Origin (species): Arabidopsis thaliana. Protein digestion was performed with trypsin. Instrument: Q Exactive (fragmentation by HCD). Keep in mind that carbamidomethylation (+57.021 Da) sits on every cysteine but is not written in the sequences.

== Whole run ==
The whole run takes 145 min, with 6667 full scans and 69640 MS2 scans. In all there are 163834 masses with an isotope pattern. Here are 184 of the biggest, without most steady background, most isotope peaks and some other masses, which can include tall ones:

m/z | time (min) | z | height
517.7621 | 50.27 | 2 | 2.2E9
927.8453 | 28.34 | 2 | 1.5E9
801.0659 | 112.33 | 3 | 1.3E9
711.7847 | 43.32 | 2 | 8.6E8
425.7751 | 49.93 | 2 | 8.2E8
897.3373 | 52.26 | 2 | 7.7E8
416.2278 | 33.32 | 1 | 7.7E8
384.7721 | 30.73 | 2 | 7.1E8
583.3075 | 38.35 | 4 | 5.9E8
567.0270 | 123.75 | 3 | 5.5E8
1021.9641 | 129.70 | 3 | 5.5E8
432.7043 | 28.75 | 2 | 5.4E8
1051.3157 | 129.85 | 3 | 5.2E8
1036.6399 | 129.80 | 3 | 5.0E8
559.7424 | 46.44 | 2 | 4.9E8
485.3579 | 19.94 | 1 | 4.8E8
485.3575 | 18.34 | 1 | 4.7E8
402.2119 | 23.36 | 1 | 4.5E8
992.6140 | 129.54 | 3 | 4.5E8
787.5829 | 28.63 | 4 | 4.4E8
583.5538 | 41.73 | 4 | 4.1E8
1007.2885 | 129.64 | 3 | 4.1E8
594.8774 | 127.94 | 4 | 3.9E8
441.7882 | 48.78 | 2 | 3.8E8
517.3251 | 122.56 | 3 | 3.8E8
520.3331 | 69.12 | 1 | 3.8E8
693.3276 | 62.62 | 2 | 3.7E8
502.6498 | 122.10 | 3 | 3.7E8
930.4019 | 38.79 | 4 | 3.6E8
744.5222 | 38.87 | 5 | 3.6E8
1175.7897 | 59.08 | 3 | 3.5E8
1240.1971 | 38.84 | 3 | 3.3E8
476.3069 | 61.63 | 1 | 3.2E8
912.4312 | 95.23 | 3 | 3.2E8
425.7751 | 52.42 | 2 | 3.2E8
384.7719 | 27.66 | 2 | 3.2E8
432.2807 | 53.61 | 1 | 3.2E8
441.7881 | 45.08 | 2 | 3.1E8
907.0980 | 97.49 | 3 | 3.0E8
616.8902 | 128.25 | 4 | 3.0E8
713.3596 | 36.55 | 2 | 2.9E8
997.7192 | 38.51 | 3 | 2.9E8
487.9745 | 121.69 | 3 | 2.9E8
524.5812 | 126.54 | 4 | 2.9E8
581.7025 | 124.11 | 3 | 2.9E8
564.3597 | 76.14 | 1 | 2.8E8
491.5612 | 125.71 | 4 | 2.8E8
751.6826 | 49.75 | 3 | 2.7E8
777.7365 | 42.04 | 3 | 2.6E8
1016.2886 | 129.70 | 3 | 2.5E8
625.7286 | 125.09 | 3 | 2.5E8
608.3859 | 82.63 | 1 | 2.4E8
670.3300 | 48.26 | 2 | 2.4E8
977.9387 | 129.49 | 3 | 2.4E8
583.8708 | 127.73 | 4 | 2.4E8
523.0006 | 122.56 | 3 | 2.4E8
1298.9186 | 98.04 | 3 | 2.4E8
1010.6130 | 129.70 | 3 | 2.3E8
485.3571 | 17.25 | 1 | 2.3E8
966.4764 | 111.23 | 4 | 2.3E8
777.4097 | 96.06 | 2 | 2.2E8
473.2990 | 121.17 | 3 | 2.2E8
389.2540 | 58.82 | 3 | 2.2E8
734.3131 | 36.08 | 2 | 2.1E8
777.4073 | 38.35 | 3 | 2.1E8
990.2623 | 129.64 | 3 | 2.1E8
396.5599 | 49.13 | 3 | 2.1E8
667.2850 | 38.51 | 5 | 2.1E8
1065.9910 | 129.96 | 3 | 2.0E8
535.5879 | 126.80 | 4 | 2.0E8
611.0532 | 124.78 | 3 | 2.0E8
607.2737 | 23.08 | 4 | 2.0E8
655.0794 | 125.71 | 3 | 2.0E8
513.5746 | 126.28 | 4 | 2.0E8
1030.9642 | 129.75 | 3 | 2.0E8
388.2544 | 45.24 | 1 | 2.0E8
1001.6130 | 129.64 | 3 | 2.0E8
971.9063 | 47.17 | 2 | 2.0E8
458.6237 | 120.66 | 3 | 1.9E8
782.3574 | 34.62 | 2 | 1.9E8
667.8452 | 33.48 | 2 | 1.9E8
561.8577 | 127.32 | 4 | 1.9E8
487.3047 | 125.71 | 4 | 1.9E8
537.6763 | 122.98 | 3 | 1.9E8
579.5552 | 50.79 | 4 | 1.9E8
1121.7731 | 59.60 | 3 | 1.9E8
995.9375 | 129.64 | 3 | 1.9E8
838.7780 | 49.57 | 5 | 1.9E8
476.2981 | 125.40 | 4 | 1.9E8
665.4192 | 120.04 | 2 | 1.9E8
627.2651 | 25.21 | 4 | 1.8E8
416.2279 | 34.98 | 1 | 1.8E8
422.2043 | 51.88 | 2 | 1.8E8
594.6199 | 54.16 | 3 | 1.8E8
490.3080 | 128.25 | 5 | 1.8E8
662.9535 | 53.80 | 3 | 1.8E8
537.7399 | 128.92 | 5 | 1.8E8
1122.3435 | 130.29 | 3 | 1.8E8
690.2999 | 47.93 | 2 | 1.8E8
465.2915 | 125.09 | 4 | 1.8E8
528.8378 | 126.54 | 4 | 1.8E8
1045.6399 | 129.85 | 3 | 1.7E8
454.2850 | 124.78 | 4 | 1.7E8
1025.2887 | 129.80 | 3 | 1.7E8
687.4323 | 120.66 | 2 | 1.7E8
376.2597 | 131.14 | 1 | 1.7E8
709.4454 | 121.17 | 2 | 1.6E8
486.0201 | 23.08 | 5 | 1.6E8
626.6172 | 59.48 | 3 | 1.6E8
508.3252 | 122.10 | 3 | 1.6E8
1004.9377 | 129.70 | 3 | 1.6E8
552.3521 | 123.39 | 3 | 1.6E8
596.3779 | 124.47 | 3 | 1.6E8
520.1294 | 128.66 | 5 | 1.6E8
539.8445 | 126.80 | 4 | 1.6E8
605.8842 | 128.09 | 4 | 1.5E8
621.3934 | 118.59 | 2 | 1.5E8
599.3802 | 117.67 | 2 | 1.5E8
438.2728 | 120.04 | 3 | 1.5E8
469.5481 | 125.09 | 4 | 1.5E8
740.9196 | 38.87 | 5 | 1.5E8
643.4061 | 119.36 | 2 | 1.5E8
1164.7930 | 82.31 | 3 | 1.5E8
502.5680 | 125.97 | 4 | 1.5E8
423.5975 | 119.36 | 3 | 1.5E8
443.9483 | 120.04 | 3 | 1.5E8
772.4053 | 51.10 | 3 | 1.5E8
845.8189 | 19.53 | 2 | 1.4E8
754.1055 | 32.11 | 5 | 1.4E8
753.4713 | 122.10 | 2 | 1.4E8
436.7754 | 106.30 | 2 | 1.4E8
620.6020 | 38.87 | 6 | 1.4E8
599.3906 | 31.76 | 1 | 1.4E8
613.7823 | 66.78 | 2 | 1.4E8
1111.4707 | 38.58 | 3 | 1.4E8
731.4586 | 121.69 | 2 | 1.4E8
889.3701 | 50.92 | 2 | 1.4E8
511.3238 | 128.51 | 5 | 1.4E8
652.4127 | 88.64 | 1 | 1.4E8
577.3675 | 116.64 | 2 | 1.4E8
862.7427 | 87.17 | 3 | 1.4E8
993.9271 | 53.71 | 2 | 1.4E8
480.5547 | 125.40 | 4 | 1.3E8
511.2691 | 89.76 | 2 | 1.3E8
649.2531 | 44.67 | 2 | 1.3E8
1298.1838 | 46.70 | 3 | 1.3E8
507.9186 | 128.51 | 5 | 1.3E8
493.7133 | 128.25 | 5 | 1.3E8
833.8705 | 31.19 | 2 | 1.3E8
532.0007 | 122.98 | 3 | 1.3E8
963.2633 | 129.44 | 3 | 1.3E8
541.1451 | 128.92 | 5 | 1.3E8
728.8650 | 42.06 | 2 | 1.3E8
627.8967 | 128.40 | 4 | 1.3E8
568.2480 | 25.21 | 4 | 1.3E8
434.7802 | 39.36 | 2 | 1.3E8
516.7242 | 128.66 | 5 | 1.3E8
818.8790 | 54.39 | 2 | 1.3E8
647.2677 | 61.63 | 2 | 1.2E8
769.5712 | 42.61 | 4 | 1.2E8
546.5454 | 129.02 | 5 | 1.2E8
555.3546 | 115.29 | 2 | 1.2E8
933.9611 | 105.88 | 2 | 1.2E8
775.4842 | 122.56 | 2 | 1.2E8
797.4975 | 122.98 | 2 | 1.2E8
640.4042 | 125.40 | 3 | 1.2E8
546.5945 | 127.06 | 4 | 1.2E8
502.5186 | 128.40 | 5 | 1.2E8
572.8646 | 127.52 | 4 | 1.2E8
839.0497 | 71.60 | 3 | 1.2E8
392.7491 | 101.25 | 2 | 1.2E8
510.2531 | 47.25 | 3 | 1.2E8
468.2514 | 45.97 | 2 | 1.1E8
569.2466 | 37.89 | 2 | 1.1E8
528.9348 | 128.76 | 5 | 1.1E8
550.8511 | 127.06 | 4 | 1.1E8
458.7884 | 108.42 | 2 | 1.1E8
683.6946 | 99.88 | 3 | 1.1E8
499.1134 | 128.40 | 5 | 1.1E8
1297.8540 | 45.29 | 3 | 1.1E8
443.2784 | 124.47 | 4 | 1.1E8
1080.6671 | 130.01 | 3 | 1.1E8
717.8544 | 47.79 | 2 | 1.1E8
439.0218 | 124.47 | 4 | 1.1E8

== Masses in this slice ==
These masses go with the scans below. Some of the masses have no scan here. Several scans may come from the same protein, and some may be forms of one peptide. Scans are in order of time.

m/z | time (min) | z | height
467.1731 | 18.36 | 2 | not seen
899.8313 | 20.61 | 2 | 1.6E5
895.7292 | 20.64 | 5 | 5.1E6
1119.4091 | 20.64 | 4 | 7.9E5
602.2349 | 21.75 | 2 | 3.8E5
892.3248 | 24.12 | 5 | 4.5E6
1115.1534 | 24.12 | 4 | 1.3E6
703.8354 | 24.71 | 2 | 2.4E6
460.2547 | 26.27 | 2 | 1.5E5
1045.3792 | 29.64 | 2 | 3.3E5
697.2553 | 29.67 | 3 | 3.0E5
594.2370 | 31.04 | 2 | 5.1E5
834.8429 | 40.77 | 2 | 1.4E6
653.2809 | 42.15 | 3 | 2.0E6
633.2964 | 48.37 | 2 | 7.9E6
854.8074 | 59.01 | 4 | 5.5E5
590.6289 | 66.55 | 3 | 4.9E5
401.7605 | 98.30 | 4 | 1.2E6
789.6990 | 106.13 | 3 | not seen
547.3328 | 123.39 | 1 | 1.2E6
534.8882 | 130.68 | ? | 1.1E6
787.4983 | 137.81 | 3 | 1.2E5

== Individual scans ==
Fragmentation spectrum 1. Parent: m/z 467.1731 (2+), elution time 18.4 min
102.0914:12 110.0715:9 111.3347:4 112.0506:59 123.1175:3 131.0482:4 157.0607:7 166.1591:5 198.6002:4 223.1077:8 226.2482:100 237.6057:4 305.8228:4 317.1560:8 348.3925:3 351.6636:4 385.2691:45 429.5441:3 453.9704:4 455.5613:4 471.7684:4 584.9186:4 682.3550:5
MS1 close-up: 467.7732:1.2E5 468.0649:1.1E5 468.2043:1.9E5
Top candidate: not identified

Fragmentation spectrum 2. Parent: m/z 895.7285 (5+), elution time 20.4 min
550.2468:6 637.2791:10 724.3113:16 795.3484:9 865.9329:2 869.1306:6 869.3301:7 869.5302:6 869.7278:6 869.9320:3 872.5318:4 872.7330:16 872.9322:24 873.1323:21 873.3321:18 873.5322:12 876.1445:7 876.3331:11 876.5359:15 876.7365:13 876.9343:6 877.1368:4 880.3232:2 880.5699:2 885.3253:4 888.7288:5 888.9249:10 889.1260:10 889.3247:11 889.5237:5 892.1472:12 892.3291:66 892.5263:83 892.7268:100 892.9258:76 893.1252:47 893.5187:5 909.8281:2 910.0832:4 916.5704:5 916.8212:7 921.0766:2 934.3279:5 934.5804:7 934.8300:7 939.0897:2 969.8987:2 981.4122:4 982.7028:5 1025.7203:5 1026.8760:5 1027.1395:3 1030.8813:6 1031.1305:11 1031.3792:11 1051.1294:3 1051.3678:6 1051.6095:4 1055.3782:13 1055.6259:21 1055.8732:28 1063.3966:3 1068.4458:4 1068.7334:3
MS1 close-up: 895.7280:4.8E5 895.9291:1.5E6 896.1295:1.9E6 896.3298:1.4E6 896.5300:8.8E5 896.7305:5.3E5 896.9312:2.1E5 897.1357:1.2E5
Top candidate: QKPFDEDDS(ph)EEEDDNNHHCDHNHEHSESGEASSSNDSK, tentative, 45% / QKPFDEDDSEEEDDNNHHCDHNHEHS(ph)ESGEASSSNDSK, doubtful, 35% / QKPFDEDDSEEEDDNNHHCDHNHEHSES(ph)GEASSSNDSK, doubtful, 10%
The doubt is over which residue is modified.
Source protein: Protein phosphatase 1 regulatory subunit INH3 (INH3, Q8S8F7)
Ion assignments (top candidate): prec-NH3^5 2nd isotope at 892.7268; prec-NH3^5 isotope at 892.5263; prec-NH3^5 3rd isotope at 892.9258; prec-NH3^5 at 892.3291; y7 at 724.3113; y6 at 637.2791; y8 at 795.3484; y5 at 550.2468; y27+++ at 1025.7203; y26+++ at 982.7028; y10 at 981.4122; y11 at 1068.4458; y28+++ at 1068.7334; y18++ at 969.8987

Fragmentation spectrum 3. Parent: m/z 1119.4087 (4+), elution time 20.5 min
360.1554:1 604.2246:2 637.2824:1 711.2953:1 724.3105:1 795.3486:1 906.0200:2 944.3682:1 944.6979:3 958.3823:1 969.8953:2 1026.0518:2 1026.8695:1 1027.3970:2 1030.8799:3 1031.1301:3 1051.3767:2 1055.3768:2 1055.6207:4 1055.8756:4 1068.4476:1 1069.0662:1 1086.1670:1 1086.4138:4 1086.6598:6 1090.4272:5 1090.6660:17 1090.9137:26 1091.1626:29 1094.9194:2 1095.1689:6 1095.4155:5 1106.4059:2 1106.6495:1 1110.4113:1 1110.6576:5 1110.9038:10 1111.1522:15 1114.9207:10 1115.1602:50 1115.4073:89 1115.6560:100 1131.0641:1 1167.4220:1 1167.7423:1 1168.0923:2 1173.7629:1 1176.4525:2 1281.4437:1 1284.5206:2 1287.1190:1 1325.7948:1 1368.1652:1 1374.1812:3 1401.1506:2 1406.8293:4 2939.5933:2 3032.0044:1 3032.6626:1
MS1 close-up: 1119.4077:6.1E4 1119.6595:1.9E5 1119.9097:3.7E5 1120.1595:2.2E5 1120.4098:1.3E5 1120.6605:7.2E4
Top candidate: QKPFDEDDS(ph)EEEDDNNHHCDHNHEHSESGEASSSNDSK, fairly confident, 90%
Source protein: Protein phosphatase 1 regulatory subunit INH3 (INH3, Q8S8F7)
Ion assignments: prec-NH3++++ 2nd isotope at 1115.6560; prec-NH3++++ isotope at 1115.4073; prec-NH3++++ at 1115.1602; prec-H2O++++ at 1114.9207; prec-H3PO4++++ isotope at 1095.1689; prec-H3PO4++++ 2nd isotope at 1095.4155; y36+++ at 1406.8293; y36++++ 2nd isotope at 1055.8756; y36++++ isotope at 1055.6207; y25+++ isotope at 944.6979; y18++ at 969.8953; y36++++ at 1055.3768; y24+++ at 906.0200; prec-H3PO4++++ at 1094.9194; y13 at 1284.5206; y19++ at 1027.3970; y11 at 1068.4476; y7 at 724.3105; y14++ at 711.2953; y25+++ at 944.3682; y8 at 795.3486; y30+++ at 1167.4220; b8-NH3 at 958.3823; y6 at 637.2824; y33+++ at 1287.1190

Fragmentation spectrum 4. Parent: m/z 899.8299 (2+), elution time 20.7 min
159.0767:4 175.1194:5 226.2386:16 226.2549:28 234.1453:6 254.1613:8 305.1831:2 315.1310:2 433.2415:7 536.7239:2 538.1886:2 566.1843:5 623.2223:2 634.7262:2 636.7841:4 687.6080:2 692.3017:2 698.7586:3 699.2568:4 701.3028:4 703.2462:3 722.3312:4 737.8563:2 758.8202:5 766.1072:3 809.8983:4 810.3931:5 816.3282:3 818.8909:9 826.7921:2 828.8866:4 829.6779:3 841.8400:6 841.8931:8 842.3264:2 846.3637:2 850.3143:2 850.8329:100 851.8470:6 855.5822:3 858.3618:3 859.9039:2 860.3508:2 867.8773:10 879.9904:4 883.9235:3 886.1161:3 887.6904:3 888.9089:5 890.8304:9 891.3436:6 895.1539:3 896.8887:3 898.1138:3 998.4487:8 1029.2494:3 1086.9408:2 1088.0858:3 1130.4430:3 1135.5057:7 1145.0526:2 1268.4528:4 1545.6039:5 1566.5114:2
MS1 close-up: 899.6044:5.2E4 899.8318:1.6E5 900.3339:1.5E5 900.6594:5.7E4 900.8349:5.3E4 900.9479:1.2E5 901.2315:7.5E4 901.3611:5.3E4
Top candidate: S(ph)DDEHHFESSDAGASK, confident, 99%
Source protein: Eukaryotic translation initiation factor 5A-3 (ELF5A-3, Q9C505)
Ion assignments: prec-H2O++ at 890.8304; y10 at 998.4487; y5 at 433.2415; y11 at 1135.5057; y2 at 234.1453; y14++ at 758.8202; b5-H3PO4 at 566.1843; y12++ at 636.7841; b11-H3PO4 at 1268.4528; b13-H3PO4++ isotope at 699.2568; y8 at 722.3312; y13++ at 701.3028; internal AS at 159.0767; b6-H3PO4 at 703.2462; y15++ at 816.3282; b13-H3PO4++ at 698.7586; b7-H3PO4 at 850.3143; y13-H2O++ at 692.3017; y3 at 305.1831; b11-H3PO4++ at 634.7262; internal DAGA at 315.1310

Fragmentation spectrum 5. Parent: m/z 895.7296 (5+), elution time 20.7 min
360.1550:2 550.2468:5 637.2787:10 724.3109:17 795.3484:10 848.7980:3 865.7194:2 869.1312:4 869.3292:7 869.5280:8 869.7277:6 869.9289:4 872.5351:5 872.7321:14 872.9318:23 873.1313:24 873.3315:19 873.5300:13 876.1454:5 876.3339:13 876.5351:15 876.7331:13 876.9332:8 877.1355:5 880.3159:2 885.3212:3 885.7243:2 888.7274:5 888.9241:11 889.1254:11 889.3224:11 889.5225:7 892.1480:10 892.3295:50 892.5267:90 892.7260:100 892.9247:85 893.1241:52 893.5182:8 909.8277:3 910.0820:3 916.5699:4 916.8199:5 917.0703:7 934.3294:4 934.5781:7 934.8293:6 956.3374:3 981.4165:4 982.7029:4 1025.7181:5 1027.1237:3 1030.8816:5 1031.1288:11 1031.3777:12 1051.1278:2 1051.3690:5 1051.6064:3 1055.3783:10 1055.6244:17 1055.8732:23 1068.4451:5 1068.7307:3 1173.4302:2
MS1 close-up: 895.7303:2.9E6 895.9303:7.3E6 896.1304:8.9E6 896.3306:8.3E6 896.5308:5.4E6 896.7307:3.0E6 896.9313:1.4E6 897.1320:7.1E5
Top candidate: QKPFDEDDSEEEDDNNHHCDHNHEHS(ph)ESGEASSSNDSK, doubtful, 35% / QKPFDEDDS(ph)EEEDDNNHHCDHNHEHSESGEASSSNDSK, doubtful, 20% / another sequence or form, tentative, 45%
The doubt is over which residue is modified.
Source protein: Protein phosphatase 1 regulatory subunit INH3 (INH3, Q8S8F7), if the peptide is right
Ion assignments (top candidate): prec-NH3^5 2nd isotope at 892.7260; prec-NH3^5 isotope at 892.5267; prec-NH3^5 3rd isotope at 892.9247; prec-NH3^5 at 892.3295; y7 at 724.3109; y8 at 795.3484; y6 at 637.2787; y5 at 550.2468; y11 at 1068.4451; y10 at 981.4165

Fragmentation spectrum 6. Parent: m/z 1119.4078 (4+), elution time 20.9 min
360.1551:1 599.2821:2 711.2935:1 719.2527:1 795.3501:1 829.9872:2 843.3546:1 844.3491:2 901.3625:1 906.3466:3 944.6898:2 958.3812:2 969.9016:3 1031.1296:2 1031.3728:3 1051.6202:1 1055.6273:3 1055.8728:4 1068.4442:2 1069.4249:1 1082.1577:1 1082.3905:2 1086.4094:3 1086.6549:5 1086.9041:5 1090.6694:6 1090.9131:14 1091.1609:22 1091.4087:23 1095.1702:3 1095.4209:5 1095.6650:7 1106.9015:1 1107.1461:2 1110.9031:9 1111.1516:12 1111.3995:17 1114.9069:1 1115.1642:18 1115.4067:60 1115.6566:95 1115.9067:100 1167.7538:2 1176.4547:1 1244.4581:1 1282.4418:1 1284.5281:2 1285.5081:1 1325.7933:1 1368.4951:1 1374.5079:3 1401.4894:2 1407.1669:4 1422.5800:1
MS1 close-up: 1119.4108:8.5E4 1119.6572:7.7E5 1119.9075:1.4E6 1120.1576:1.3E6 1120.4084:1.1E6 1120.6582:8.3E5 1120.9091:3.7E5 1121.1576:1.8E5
Same precursor as scan 3 and at about the same time. Recurring here: that scan's y8, y11, y13, y14++ and y18++.
Top candidate: QKPFDEDDS(ph)EEEDDNNHHCDHNHEHSESGEASSSNDSK, tentative, 60% / another sequence or form, tentative, 40%
Source protein: Protein phosphatase 1 regulatory subunit INH3 (INH3, Q8S8F7), if the peptide is right
Ion assignments: prec-NH3++++ 3rd isotope at 1115.9067; prec-NH3++++ 2nd isotope at 1115.6566; prec-NH3++++ isotope at 1115.4067; prec-NH3++++ at 1115.1642; y18++ at 969.9016; y22+++ at 829.9872; b18-H3PO4++ at 1082.3905; y16++ at 844.3491; b5-NH3 at 599.2821; y11 at 1068.4442; b8-NH3 at 958.3812; y13 at 1284.5281; prec-H2O++++ at 1114.9069; y8 at 795.3501; b7-NH3 at 843.3546; y22++ at 1244.4581; y17++ at 901.3625; y14++ at 711.2935

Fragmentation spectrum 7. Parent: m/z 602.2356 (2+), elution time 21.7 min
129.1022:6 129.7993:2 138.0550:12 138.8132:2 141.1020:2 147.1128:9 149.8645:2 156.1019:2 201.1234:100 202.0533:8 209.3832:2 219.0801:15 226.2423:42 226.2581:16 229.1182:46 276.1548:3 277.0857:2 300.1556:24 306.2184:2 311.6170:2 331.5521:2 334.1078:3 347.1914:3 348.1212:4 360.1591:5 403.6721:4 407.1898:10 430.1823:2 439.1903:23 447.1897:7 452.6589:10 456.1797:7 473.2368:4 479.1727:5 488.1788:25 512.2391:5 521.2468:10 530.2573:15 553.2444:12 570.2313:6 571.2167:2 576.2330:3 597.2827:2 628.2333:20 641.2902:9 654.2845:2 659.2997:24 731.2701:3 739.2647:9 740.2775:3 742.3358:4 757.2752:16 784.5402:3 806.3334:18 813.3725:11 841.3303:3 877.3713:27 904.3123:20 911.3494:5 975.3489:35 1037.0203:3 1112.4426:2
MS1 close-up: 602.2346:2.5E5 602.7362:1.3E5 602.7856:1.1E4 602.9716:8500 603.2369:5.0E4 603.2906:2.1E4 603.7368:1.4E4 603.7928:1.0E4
Top candidate: DIAM(ox)EGGS(ph)AEK, confident, 99%
Source protein: non-specific serine/threonine protein kinase (PPK2, Q9FK52)
Ion assignments: a2 at 201.1234; b2 at 229.1182; y9 at 975.3489; y9-H3PO4 at 877.3713; y9++ at 488.1788; b3 at 300.1556; y7-H3PO4 at 659.2997; y9-H3PO4++ at 439.1903; y6 at 628.2333; y8 at 904.3123; y8-H3PO4 at 806.3334; y7 at 757.2752; internal AM(ox) at 219.0801; y6-H3PO4 at 530.2573; prec-H3PO4++ at 553.2444; y8++ at 452.6589; y1 at 147.1128; y7-H2O at 739.2647; y9-CH4SO++ at 456.1797; b4 at 447.1897; prec-CH4SO++ at 570.2313; y1-H2O at 129.1022; y9-H2O++ at 479.1727; y9-CH4SO at 911.3494; y5-H3PO4 at 473.2368; y8-H3PO4++ at 403.6721; internal AM(ox)E at 348.1212; y2 at 276.1548; internal M(ox)EG at 334.1078; b5 at 576.2330; y3 at 347.1914; y5 at 571.2167; internal M(ox)E at 277.0857

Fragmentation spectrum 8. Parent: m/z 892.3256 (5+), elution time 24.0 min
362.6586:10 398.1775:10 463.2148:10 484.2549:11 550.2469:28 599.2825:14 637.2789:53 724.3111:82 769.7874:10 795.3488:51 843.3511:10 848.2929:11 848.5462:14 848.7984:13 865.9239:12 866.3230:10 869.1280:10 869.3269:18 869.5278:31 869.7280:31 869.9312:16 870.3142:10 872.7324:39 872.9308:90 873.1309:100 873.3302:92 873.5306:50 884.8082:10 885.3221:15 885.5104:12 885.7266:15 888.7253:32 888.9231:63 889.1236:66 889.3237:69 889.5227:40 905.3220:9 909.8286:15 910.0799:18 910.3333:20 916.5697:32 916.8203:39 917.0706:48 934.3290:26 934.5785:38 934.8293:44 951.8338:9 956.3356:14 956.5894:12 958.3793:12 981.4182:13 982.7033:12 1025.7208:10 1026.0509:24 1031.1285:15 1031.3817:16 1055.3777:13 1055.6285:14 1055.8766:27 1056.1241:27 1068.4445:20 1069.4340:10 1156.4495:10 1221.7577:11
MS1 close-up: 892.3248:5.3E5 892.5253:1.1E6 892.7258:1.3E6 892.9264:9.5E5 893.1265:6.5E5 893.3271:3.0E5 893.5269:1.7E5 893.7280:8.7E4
Relative to scan 3, this peptide measures about 17.01 Da lighter. The peaks in common include scan 3's y6, y7, y8 and y11.
Top candidate: (pyro)-QKPFDEDDS(ph)EEEDDNNHHCDHNHEHSESGEASSSNDSK, leaning, 75% / (pyro)-QKPFDEDDSEEEDDNNHHCDHNHEHS(ph)ESGEASSSNDSK, doubtful, 15%
The doubt is over which residue is modified.
Source protein: Protein phosphatase 1 regulatory subunit INH3 (INH3, Q8S8F7)
Ion assignments (top candidate): prec-H3PO4^5 2nd isotope at 873.1309; prec-H3PO4^5 3rd isotope at 873.3302; prec-H3PO4^5 isotope at 872.9308; y7 at 724.3111; prec-NH3^5 2nd isotope at 889.3237; prec-NH3^5 isotope at 889.1236; prec-NH3^5 at 888.9231; y6 at 637.2789; y8 at 795.3488; prec-NH3^5 3rd isotope at 889.5227; prec-H3PO4^5 at 872.7324; prec-H2O^5 at 888.7253; y5 at 550.2469; y27+++ isotope at 1026.0509; y11 at 1068.4445; b5 at 599.2825; y10 at 981.4182; b8 at 958.3793; y26+++ at 982.7033; b30+++ at 1221.7577; b4 at 484.2549; y27+++ at 1025.7208; y7++ at 362.6586; y8++ at 398.1775; b7 at 843.3511; b10-H3PO4 at 1156.4495; y4 at 463.2148

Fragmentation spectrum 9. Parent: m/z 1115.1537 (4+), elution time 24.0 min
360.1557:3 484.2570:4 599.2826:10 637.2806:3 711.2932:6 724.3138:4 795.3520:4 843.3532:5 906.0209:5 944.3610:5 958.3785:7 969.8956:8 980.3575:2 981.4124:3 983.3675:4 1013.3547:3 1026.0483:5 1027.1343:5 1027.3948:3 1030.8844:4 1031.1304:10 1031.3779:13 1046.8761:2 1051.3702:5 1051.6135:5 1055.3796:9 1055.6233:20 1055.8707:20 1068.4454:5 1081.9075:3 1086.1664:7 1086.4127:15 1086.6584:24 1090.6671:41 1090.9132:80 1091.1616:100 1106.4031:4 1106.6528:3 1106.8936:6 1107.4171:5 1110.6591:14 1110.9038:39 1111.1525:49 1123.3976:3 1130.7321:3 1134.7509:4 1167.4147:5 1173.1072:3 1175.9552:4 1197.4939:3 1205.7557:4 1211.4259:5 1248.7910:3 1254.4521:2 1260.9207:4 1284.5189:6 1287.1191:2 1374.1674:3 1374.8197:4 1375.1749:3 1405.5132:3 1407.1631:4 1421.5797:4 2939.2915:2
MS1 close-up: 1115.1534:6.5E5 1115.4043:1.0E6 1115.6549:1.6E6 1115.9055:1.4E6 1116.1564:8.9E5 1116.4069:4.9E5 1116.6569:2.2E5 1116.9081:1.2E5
Compared with scan 3, the neutral mass is about 17.02 Da lighter. The peaks in common include scan 3's y13, y14++, y18++, y24+++, y25+++, y30+++, y33+++ and y36++++.
Top candidate: (pyro)-QKPFDEDDS(ph)EEEDDNNHHCDHNHEHSESGEASSSNDSK, confident, 99%
Source protein: Protein phosphatase 1 regulatory subunit INH3 (INH3, Q8S8F7)
Ion assignments: prec-H3PO4++++ 2nd isotope at 1091.1616; prec-H3PO4++++ isotope at 1090.9132; prec-NH3++++ isotope at 1111.1525; prec-H3PO4++++ at 1090.6671; prec-NH3++++ at 1110.9038; y36++++ 2nd isotope at 1055.8707; y36++++ isotope at 1055.6233; prec-H2O++++ at 1110.6591; b5 at 599.2826; y36++++ at 1055.3796; y18++ at 969.8956; b8 at 958.3785; y13 at 1284.5189; y14++ at 711.2932; y11 at 1068.4454; b7 at 843.3532; y24+++ at 906.0209; y30+++ at 1167.4147; y20++ at 1107.4171; y25+++ at 944.3610; b20-H3PO4++ at 1211.4259; y8 at 795.3520; y21++ at 1175.9552; b4 at 484.2570; y7 at 724.3138; y14 at 1421.5797; y31+++ at 1205.7557; internal PFD at 360.1557; b27+++ at 1130.7321; y12 at 1197.4939; y10 at 981.4124; y6 at 637.2806; b23-H3PO4++ at 1405.5132; y33+++ at 1287.1191

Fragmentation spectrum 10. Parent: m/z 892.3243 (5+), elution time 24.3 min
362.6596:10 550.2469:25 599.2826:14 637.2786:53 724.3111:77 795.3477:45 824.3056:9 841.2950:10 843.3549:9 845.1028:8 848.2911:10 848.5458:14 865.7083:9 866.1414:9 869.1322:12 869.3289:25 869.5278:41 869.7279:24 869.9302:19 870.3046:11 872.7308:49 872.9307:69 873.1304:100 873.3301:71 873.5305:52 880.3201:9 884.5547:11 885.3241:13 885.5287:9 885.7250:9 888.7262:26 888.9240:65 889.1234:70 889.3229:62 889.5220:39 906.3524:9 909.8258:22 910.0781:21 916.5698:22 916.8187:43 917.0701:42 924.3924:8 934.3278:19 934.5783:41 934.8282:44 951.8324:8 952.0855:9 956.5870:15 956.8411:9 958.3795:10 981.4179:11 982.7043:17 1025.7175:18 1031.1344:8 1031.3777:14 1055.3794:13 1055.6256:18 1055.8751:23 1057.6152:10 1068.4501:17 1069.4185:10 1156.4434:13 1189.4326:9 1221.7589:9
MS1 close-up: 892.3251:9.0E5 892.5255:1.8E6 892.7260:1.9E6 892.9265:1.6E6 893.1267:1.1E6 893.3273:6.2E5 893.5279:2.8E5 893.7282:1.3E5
The same neutral mass as scan 9, in a different charge state and at about the same time. The peaks in common include that scan's b5, b7, b8, y6, y7, y8, y10 and y11.
Top candidate: (pyro)-QKPFDEDDS(ph)EEEDDNNHHCDHNHEHSESGEASSSNDSK, leaning, 75% / (pyro)-QKPFDEDDSEEEDDNNHHCDHNHEHS(ph)ESGEASSSNDSK, doubtful, 15%
The doubt is over which residue is modified.
Source protein: Protein phosphatase 1 regulatory subunit INH3 (INH3, Q8S8F7)
Ion assignments (top candidate): prec-H3PO4^5 2nd isotope at 873.1304; y7 at 724.3111; prec-H3PO4^5 3rd isotope at 873.3301; prec-NH3^5 isotope at 889.1234; prec-H3PO4^5 isotope at 872.9307; prec-NH3^5 at 888.9240; prec-NH3^5 2nd isotope at 889.3229; y6 at 637.2786; prec-H3PO4^5 at 872.7308; y8 at 795.3477; prec-NH3^5 3rd isotope at 889.5220; prec-H2O^5 at 888.7262; y5 at 550.2469; y27+++ at 1025.7175; y11 at 1068.4501; y26+++ at 982.7043; b5 at 599.2826; b10-H3PO4 at 1156.4434; y10 at 981.4179; y7++ at 362.6596; b8 at 958.3795; b30+++ at 1221.7589; b7 at 843.3549; y9 at 924.3924

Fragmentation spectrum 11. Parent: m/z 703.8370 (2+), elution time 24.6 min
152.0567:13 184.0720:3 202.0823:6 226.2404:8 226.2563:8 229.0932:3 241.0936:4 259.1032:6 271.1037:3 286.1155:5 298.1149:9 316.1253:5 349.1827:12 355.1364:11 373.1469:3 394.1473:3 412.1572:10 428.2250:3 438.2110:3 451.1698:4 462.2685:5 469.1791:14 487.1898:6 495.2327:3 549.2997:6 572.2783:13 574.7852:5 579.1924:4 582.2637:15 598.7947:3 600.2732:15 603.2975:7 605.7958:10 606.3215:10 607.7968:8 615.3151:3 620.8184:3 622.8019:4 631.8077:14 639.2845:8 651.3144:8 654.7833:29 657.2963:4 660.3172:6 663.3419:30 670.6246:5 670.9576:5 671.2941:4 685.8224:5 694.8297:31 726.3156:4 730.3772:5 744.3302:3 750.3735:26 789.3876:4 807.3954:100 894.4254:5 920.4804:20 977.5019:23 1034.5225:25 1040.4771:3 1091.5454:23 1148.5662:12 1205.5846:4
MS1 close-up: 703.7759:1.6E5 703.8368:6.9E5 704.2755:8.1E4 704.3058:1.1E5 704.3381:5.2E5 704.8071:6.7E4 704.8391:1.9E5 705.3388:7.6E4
Top candidate: unidentified

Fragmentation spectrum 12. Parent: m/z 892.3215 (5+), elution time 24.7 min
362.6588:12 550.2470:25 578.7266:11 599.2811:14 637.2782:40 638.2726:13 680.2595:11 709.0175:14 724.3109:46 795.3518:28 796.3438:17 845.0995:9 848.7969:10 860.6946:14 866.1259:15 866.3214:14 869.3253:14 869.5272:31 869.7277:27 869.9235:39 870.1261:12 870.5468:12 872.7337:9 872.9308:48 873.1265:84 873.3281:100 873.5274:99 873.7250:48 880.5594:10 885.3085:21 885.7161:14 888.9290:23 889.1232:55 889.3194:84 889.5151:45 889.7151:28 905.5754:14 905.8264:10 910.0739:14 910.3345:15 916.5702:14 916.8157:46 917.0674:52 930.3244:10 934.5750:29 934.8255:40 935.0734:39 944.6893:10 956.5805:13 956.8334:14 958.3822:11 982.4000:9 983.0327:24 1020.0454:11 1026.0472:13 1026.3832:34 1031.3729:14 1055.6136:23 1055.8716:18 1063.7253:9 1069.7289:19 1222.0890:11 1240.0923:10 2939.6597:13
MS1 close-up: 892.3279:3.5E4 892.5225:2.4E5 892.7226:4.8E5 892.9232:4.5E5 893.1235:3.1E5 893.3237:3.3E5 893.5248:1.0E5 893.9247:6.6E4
Same neutral mass as scan 9, at another charge. Recurring here: scan 9's b5, b8, y6, y7 and y8.
Top candidate: (pyro)-QKPFDEDDS(ph)EEEDDNNHHCDHNHEHSESGEASSSNDSK, tentative, 50% / (pyro)-QKPFDEDDSEEEDDNNHHCDHNHEHSES(ph)GEASSSNDSK, doubtful, 5% / another sequence or form, tentative, 45%
The doubt is over which residue is modified.
Source protein: Protein phosphatase 1 regulatory subunit INH3 (INH3, Q8S8F7), if the peptide is right
Ion assignments (top candidate): y7 at 724.3109; y6 at 637.2782; y8 at 795.3518; y5 at 550.2470; b5 at 599.2811; y7++ at 362.6588; b10-H3PO4++ at 578.7266; b8 at 958.3822; prec-H3PO4^5 at 872.7337

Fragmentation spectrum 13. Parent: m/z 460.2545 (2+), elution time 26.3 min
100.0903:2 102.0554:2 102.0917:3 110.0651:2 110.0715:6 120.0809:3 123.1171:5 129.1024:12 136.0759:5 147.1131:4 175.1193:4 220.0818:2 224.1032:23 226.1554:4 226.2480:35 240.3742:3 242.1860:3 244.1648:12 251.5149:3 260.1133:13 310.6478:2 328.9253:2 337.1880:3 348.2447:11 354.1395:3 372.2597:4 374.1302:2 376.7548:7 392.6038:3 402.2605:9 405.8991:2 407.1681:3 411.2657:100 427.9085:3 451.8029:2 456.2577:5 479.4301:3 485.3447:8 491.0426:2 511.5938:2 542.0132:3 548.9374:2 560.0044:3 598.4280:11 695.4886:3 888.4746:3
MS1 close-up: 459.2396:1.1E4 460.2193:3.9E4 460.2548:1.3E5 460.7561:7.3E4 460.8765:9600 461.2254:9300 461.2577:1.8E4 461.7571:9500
Top candidate: S(ph)GPILKPK, confident, 99%
Source protein: Uncharacterized protein (AXX17_At2g34760, A0A384KDR6)
Ion assignments: prec-H3PO4++ at 411.2657; b3-H3PO4 at 224.1032; y1-H2O at 129.1024; y2 at 244.1648; y6++ at 348.2447; y5 at 598.4280; y4 at 485.3447; y7++ at 376.7548; y1 at 147.1131; y3 at 372.2597; y2-H2O at 226.1554; b4-H3PO4 at 337.1880; y6 at 695.4886; internal LK at 242.1860

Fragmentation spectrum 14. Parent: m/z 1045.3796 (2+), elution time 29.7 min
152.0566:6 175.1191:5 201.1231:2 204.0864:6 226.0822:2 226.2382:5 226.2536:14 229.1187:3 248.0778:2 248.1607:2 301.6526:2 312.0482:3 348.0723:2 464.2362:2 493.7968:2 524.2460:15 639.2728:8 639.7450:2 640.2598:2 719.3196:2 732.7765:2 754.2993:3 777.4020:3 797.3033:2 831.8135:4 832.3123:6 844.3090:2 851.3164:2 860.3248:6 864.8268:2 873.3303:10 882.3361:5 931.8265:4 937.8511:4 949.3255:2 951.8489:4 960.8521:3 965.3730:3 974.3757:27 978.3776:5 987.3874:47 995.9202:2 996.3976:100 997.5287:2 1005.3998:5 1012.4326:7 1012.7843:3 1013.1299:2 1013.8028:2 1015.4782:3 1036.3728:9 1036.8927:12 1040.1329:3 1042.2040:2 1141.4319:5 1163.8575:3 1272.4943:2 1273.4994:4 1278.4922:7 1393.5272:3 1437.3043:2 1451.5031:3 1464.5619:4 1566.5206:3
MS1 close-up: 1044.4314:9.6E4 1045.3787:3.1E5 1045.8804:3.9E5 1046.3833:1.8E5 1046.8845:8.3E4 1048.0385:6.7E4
Top candidate: VETS(ph)EADHEEEDDGYER, fairly confident, 95%
Source protein: F-box protein MAX2 (MAX2, Q9SIM9)
Ion assignments: prec-H3PO4++ at 996.3976; y4 at 524.2460; prec-H2O++ at 1036.3728; y5 at 639.2728; y10 at 1278.4922; y14-H3PO4++ isotope at 832.3123; y15-H3PO4++ at 882.3361; y9 at 1141.4319; y1 at 175.1191; y14-H3PO4++ at 831.8135; y12 at 1464.5619; y11 at 1393.5272; b2 at 229.1187; b13 at 1566.5206; y6 at 754.2993; b12 at 1451.5031; y12++ at 732.7765; y13++ at 797.3033; a2 at 201.1231; b8 at 949.3255; y10++ at 639.7450

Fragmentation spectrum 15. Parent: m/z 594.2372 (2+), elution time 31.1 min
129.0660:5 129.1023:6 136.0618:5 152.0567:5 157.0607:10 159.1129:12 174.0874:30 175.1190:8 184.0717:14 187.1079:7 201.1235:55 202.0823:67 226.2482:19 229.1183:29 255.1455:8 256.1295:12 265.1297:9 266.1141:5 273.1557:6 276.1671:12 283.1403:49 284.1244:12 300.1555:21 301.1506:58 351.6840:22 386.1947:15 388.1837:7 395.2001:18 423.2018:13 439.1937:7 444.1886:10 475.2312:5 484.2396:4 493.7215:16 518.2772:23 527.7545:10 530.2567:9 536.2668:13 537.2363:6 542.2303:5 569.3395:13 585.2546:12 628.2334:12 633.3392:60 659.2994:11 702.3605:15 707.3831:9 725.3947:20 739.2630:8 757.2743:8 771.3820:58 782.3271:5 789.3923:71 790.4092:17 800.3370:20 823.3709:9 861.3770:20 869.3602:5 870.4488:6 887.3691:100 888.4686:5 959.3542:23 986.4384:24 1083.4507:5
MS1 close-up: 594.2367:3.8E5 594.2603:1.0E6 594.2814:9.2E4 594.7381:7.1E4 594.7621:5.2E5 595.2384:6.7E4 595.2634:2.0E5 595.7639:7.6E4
Relative to scan 7, the neutral mass is about 16.00 Da lighter. The peaks in common include scan 7's b2, b3, y6 and y7. Moved by the same mass: scan 7's y9 to 959.3542.
Top candidate: DIAMEGGS(ph)AEK, fairly confident, 90%
Source protein: non-specific serine/threonine protein kinase (PPK2, Q9FK52)
Ion assignments: a2 at 201.1235; b2 at 229.1183; y9 at 959.3542; b3 at 300.1555; y9-H3PO4 at 861.3770; y6 at 628.2334; y7-H3PO4 at 659.2994; y6-H3PO4 at 530.2567; y7 at 757.2743; y7-H2O at 739.2630; y1-H2O at 129.1023; b5-H2O at 542.2303

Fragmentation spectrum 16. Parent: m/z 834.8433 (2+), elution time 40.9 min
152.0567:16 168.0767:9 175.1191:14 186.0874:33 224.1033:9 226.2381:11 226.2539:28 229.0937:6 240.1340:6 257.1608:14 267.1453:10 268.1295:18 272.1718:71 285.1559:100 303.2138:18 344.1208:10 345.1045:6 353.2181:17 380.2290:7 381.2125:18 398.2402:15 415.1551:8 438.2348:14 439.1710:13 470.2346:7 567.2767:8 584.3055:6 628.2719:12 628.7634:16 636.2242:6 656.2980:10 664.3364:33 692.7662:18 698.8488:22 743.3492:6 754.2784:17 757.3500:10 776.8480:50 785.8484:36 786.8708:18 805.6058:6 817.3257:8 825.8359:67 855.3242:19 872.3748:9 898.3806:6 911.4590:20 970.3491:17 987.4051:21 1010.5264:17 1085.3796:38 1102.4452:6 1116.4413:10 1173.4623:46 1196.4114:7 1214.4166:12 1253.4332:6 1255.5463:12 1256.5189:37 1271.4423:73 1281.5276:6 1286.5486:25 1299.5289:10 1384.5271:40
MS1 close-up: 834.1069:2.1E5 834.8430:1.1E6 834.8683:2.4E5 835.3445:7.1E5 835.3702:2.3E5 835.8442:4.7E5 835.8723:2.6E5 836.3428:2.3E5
Top candidate: QGVLGEDDTGEES(ph)PR, confident, 99%
Source protein: Glutamate NMDA receptor subunit epsilon-1, putative (DUF3598) (BFA1, F4J1U2)
Ion assignments: b3 at 285.1559; y11 at 1271.4423; y2 at 272.1718; prec-H2O++ at 825.8359; y11-H3PO4 at 1173.4623; y12 at 1384.5271; y9 at 1085.3796; prec-H3PO4++ at 785.8484; b2 at 186.0874; y12-H3PO4 at 1286.5486; y9-H3PO4 at 987.4051; y7 at 855.3242; b4-NH3 at 381.2125; y12++ at 692.7662; b3-NH3 at 268.1295; y6 at 754.2784; y8 at 970.3491; b4 at 398.2402; b5-NH3 at 438.2348; y1 at 175.1191; a3 at 257.1608; y3 at 439.1710; y10 at 1214.4166; b3-H2O at 267.1453; y6-H3PO4 at 656.2980; y10-H3PO4 at 1116.4413; y7-H3PO4 at 757.3500; b13-H3PO4 at 1299.5289; b2-H2O at 168.0767; y8-H3PO4 at 872.3748; b6-NH3 at 567.2767; y10-H2O at 1196.4114; b4-H2O at 380.2290; y4-H3PO4 at 470.2346; b6 at 584.3055; b9-NH3 at 898.3806; y11-H2O at 1253.4332; y11++ at 636.2242

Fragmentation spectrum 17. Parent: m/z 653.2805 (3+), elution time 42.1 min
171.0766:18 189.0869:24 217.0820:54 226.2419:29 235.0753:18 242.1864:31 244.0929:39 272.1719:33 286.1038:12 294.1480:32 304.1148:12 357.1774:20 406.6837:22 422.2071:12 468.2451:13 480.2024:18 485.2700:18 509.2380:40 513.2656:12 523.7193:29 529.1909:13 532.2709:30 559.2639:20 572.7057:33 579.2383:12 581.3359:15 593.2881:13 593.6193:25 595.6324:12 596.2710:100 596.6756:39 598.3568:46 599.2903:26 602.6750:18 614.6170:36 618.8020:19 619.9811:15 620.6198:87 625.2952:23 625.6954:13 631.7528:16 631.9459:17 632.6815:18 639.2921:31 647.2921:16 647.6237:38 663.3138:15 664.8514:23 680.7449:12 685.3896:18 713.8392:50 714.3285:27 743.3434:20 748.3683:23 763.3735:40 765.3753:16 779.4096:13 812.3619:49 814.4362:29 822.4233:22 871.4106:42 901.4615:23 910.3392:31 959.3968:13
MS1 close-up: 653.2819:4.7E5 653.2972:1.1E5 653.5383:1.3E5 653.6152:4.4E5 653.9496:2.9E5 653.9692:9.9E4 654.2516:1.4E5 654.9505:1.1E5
Top candidate: LKDQLSESM(ox)S(ph)FSSQM(ox)K, confident, 99%
Source protein: 1,4-alpha-glucan branching enzyme (AT9943_LOCUS18239, A0A7G2F5C1)
Ion assignments: y5 at 596.2710; prec-H3PO4+++ at 620.6198; internal SE at 217.0820; y7-H3PO4 at 812.3619; b5 at 598.3568; y4 at 509.2380; internal DQ at 244.0929; y9++ at 572.7057; y2 at 294.1480; b2 at 242.1864; y7 at 910.3392; y5-CH4SO at 532.2709; b7 at 814.4362; y9-H3PO4++ at 523.7193; internal SE-CO at 189.0869; b8 at 901.4615; y7-H3PO4++ at 406.6837; b10-H3PO4++ at 559.2639; internal DQL at 357.1774; y6 at 743.3434; y8-H3PO4++ at 480.2024; b6 at 685.3896; internal SM(ox) at 235.0753; b4 at 485.2700; prec-CH4SO+++ at 631.9459; y11-H3PO4++ at 631.7528; b5-NH3 at 581.3359; y8-H3PO4 at 959.3968; y8++ at 529.1909; b4-NH3 at 468.2451; y3 at 422.2071; y11++ at 680.7449; internal SES at 304.1148; internal SES-H2O at 286.1038

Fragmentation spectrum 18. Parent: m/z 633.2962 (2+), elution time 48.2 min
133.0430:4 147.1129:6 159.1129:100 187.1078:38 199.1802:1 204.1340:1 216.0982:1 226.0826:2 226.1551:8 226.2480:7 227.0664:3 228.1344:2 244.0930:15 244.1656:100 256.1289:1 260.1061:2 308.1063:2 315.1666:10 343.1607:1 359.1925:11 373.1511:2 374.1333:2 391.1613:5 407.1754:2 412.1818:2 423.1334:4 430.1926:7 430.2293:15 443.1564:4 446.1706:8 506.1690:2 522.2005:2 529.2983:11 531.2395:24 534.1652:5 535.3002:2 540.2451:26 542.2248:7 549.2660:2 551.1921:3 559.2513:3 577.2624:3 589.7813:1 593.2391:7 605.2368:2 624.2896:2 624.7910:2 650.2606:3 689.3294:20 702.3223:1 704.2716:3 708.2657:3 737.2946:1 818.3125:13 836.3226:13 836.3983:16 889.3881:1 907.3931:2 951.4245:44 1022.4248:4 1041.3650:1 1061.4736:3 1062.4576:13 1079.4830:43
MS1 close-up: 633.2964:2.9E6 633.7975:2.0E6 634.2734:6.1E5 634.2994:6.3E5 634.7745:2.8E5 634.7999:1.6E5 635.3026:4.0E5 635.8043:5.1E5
Top candidate: unassigned

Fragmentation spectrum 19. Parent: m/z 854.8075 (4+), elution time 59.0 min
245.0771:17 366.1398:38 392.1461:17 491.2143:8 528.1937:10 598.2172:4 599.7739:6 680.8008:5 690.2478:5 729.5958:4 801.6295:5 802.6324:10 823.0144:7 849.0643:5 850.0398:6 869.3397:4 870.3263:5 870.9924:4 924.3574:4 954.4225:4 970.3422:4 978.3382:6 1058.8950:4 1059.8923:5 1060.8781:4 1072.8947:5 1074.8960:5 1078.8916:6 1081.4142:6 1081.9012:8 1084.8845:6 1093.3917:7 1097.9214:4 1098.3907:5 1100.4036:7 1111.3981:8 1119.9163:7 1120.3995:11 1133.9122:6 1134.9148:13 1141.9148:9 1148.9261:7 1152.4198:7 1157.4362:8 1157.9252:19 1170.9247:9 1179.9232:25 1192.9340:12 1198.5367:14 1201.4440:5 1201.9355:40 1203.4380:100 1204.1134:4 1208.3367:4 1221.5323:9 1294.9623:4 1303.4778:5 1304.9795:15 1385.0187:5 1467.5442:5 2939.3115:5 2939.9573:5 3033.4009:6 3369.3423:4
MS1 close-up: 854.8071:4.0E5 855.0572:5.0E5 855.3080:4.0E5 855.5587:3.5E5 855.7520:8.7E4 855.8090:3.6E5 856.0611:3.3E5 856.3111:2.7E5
Top candidate: no reliable match

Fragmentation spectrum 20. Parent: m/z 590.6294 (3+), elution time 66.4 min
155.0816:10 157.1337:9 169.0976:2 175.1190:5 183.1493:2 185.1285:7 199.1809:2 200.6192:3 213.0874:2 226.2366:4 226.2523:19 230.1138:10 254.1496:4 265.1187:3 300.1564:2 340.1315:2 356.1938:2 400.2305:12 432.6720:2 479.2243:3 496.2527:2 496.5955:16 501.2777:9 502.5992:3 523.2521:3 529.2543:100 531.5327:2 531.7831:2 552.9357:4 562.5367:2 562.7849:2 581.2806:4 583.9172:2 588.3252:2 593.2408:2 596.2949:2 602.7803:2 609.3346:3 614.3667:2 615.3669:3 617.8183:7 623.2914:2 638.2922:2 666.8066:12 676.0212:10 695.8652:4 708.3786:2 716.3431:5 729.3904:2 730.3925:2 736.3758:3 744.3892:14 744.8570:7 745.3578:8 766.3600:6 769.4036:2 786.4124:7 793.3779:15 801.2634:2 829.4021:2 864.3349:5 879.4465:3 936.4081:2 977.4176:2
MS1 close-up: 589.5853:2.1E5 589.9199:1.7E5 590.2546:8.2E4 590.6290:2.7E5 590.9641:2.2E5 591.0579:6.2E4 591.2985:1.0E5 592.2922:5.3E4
Top candidate: IAPGVGANLLGQHS(ph)AER, confident, 99%
Source protein: Splicing factor 3B subunit 4 (Q8LAF1)
Ion assignments: y15+++ at 529.2543; y15++ at 793.3779; y15-H3PO4++ at 744.3892; y12++ at 666.8066; a2 at 157.1337; y14++ isotope at 745.3578; b2 at 185.1285; y12-H3PO4++ at 617.8183; y14++ at 744.8570; y7-H3PO4 at 766.3600; y1 at 175.1190; y7 at 864.3349; y13++ at 716.3431; y5-H3PO4 at 581.2806; internal PGV at 254.1496; y16+++ at 552.9357; y14-H3PO4++ at 695.8652; y8-H3PO4 at 879.4465; y7++ at 432.6720; y8 at 977.4176; y5++ at 340.1315; y11++ at 638.2922; internal PGVGAN at 496.2527; y10++ at 602.7803; internal GANL at 356.1938

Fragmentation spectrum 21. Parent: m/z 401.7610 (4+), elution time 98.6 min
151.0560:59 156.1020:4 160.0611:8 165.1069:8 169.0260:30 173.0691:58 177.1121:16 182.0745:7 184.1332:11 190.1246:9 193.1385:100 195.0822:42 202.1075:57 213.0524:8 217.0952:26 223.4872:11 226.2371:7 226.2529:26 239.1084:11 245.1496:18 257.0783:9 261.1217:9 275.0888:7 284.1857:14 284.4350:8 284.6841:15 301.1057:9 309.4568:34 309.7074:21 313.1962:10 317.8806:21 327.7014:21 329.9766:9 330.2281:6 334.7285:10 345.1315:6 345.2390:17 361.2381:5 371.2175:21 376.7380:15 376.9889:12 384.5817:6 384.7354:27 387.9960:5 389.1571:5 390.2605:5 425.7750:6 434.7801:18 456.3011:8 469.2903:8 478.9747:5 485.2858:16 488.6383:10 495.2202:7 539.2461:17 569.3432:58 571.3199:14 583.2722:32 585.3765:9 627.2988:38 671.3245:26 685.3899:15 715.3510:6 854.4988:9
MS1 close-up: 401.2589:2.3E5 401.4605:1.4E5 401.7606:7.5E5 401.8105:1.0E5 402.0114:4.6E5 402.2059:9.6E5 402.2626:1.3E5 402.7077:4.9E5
Top candidate: none found

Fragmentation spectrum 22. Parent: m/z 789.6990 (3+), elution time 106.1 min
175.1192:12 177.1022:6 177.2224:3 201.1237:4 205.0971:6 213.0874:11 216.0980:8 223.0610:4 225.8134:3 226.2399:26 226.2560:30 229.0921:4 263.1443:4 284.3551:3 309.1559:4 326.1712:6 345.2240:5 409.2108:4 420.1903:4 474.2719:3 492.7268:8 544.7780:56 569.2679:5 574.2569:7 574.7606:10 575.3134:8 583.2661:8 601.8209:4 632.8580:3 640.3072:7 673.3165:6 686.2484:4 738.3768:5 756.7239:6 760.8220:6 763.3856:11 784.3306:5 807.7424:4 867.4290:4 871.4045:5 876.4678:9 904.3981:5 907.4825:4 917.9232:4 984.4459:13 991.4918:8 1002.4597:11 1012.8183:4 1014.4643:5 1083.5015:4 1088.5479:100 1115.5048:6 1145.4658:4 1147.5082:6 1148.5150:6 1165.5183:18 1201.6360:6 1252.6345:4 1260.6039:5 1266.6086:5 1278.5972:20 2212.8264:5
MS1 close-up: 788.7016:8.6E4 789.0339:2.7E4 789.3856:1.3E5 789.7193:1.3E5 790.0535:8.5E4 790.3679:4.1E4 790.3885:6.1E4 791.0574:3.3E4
Top candidate: GFSQIFDLESQTM(ox)EYTEAVR, fairly confident, 90%
Source protein: 1,4-alpha-glucan-branching enzyme 2-2, chloroplastic/amyloplastic (SBE2.2, Q9LZS3)
Ion assignments: y1 at 175.1192; y5 at 575.3134; a2 at 177.1022; y9 at 1115.5048; b2 at 205.0971; y6 at 738.3768; y8 at 1014.4643; y3 at 345.2240; y15++ at 917.9232; y7 at 867.4290; b4 at 420.1903; y4 at 474.2719

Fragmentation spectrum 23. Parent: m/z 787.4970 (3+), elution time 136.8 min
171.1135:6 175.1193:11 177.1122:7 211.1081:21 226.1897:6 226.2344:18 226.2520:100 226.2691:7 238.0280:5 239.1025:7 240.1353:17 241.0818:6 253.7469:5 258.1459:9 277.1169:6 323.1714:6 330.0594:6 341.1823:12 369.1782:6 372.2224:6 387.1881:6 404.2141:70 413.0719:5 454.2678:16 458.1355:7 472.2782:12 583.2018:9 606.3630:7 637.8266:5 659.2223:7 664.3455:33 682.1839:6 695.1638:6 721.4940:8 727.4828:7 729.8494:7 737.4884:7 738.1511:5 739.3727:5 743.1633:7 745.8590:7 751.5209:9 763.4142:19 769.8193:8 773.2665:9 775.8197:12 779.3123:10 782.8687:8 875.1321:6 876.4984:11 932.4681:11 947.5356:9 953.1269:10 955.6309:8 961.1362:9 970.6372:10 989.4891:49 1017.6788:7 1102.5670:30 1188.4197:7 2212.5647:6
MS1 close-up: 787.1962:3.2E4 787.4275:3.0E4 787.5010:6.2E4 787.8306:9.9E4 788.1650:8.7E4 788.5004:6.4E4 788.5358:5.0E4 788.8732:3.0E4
Top candidate: no confident match

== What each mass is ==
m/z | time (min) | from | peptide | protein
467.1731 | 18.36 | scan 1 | no label | -
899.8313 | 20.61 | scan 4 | S(ph)DDEHHFESSDAGASK | ELF5A-3
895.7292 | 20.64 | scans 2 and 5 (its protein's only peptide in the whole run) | QKPFDEDDS(ph)EEEDDNNHHCDHNHEHSESGEASSSNDSK (site uncertain) | INH3 (rests on one peptide)
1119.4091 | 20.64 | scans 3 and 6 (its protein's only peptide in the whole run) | QKPFDEDDS(ph)EEEDDNNHHCDHNHEHSESGEASSSNDSK | INH3 (rests on one peptide)
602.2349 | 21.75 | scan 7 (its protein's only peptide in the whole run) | DIAM(ox)EGGS(ph)AEK | PPK2 (rests on one peptide)
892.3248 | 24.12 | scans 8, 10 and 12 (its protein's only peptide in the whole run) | (pyro)-QKPFDEDDS(ph)EEEDDNNHHCDHNHEHSESGEASSSNDSK (site uncertain) | INH3 (rests on one peptide)
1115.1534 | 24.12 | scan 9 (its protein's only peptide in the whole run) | (pyro)-QKPFDEDDS(ph)EEEDDNNHHCDHNHEHSESGEASSSNDSK | INH3 (rests on one peptide)
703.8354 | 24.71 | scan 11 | no label | -
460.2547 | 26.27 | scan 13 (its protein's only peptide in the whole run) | S(ph)GPILKPK | Uncharacterized protein (A0A384KDR6) (rests on one peptide)
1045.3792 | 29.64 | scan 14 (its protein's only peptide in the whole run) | VETS(ph)EADHEEEDDGYER | MAX2 (rests on one peptide)
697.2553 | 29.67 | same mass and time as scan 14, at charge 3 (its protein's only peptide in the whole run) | VETS(ph)EADHEEEDDGYER | MAX2 (rests on one peptide)
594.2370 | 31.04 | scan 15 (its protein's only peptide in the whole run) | DIAMEGGS(ph)AEK | PPK2 (rests on one peptide)
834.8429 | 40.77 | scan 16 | QGVLGEDDTGEES(ph)PR | BFA1
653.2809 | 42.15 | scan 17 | LKDQLSESM(ox)S(ph)FSSQM(ox)K | 1,4-alpha-glucan branching enzyme (A0A7G2F5C1)
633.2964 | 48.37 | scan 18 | no label | -
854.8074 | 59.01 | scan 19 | no label | -
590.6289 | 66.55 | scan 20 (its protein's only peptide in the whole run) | IAPGVGANLLGQHS(ph)AER | Splicing factor 3B subunit 4 (Q8LAF1) (rests on one peptide)
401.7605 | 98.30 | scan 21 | no label | -
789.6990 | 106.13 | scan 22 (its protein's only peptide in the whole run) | GFSQIFDLESQTM(ox)EYTEAVR | SBE2.2 (rests on one peptide)
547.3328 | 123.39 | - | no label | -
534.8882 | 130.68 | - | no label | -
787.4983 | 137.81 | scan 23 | no label | -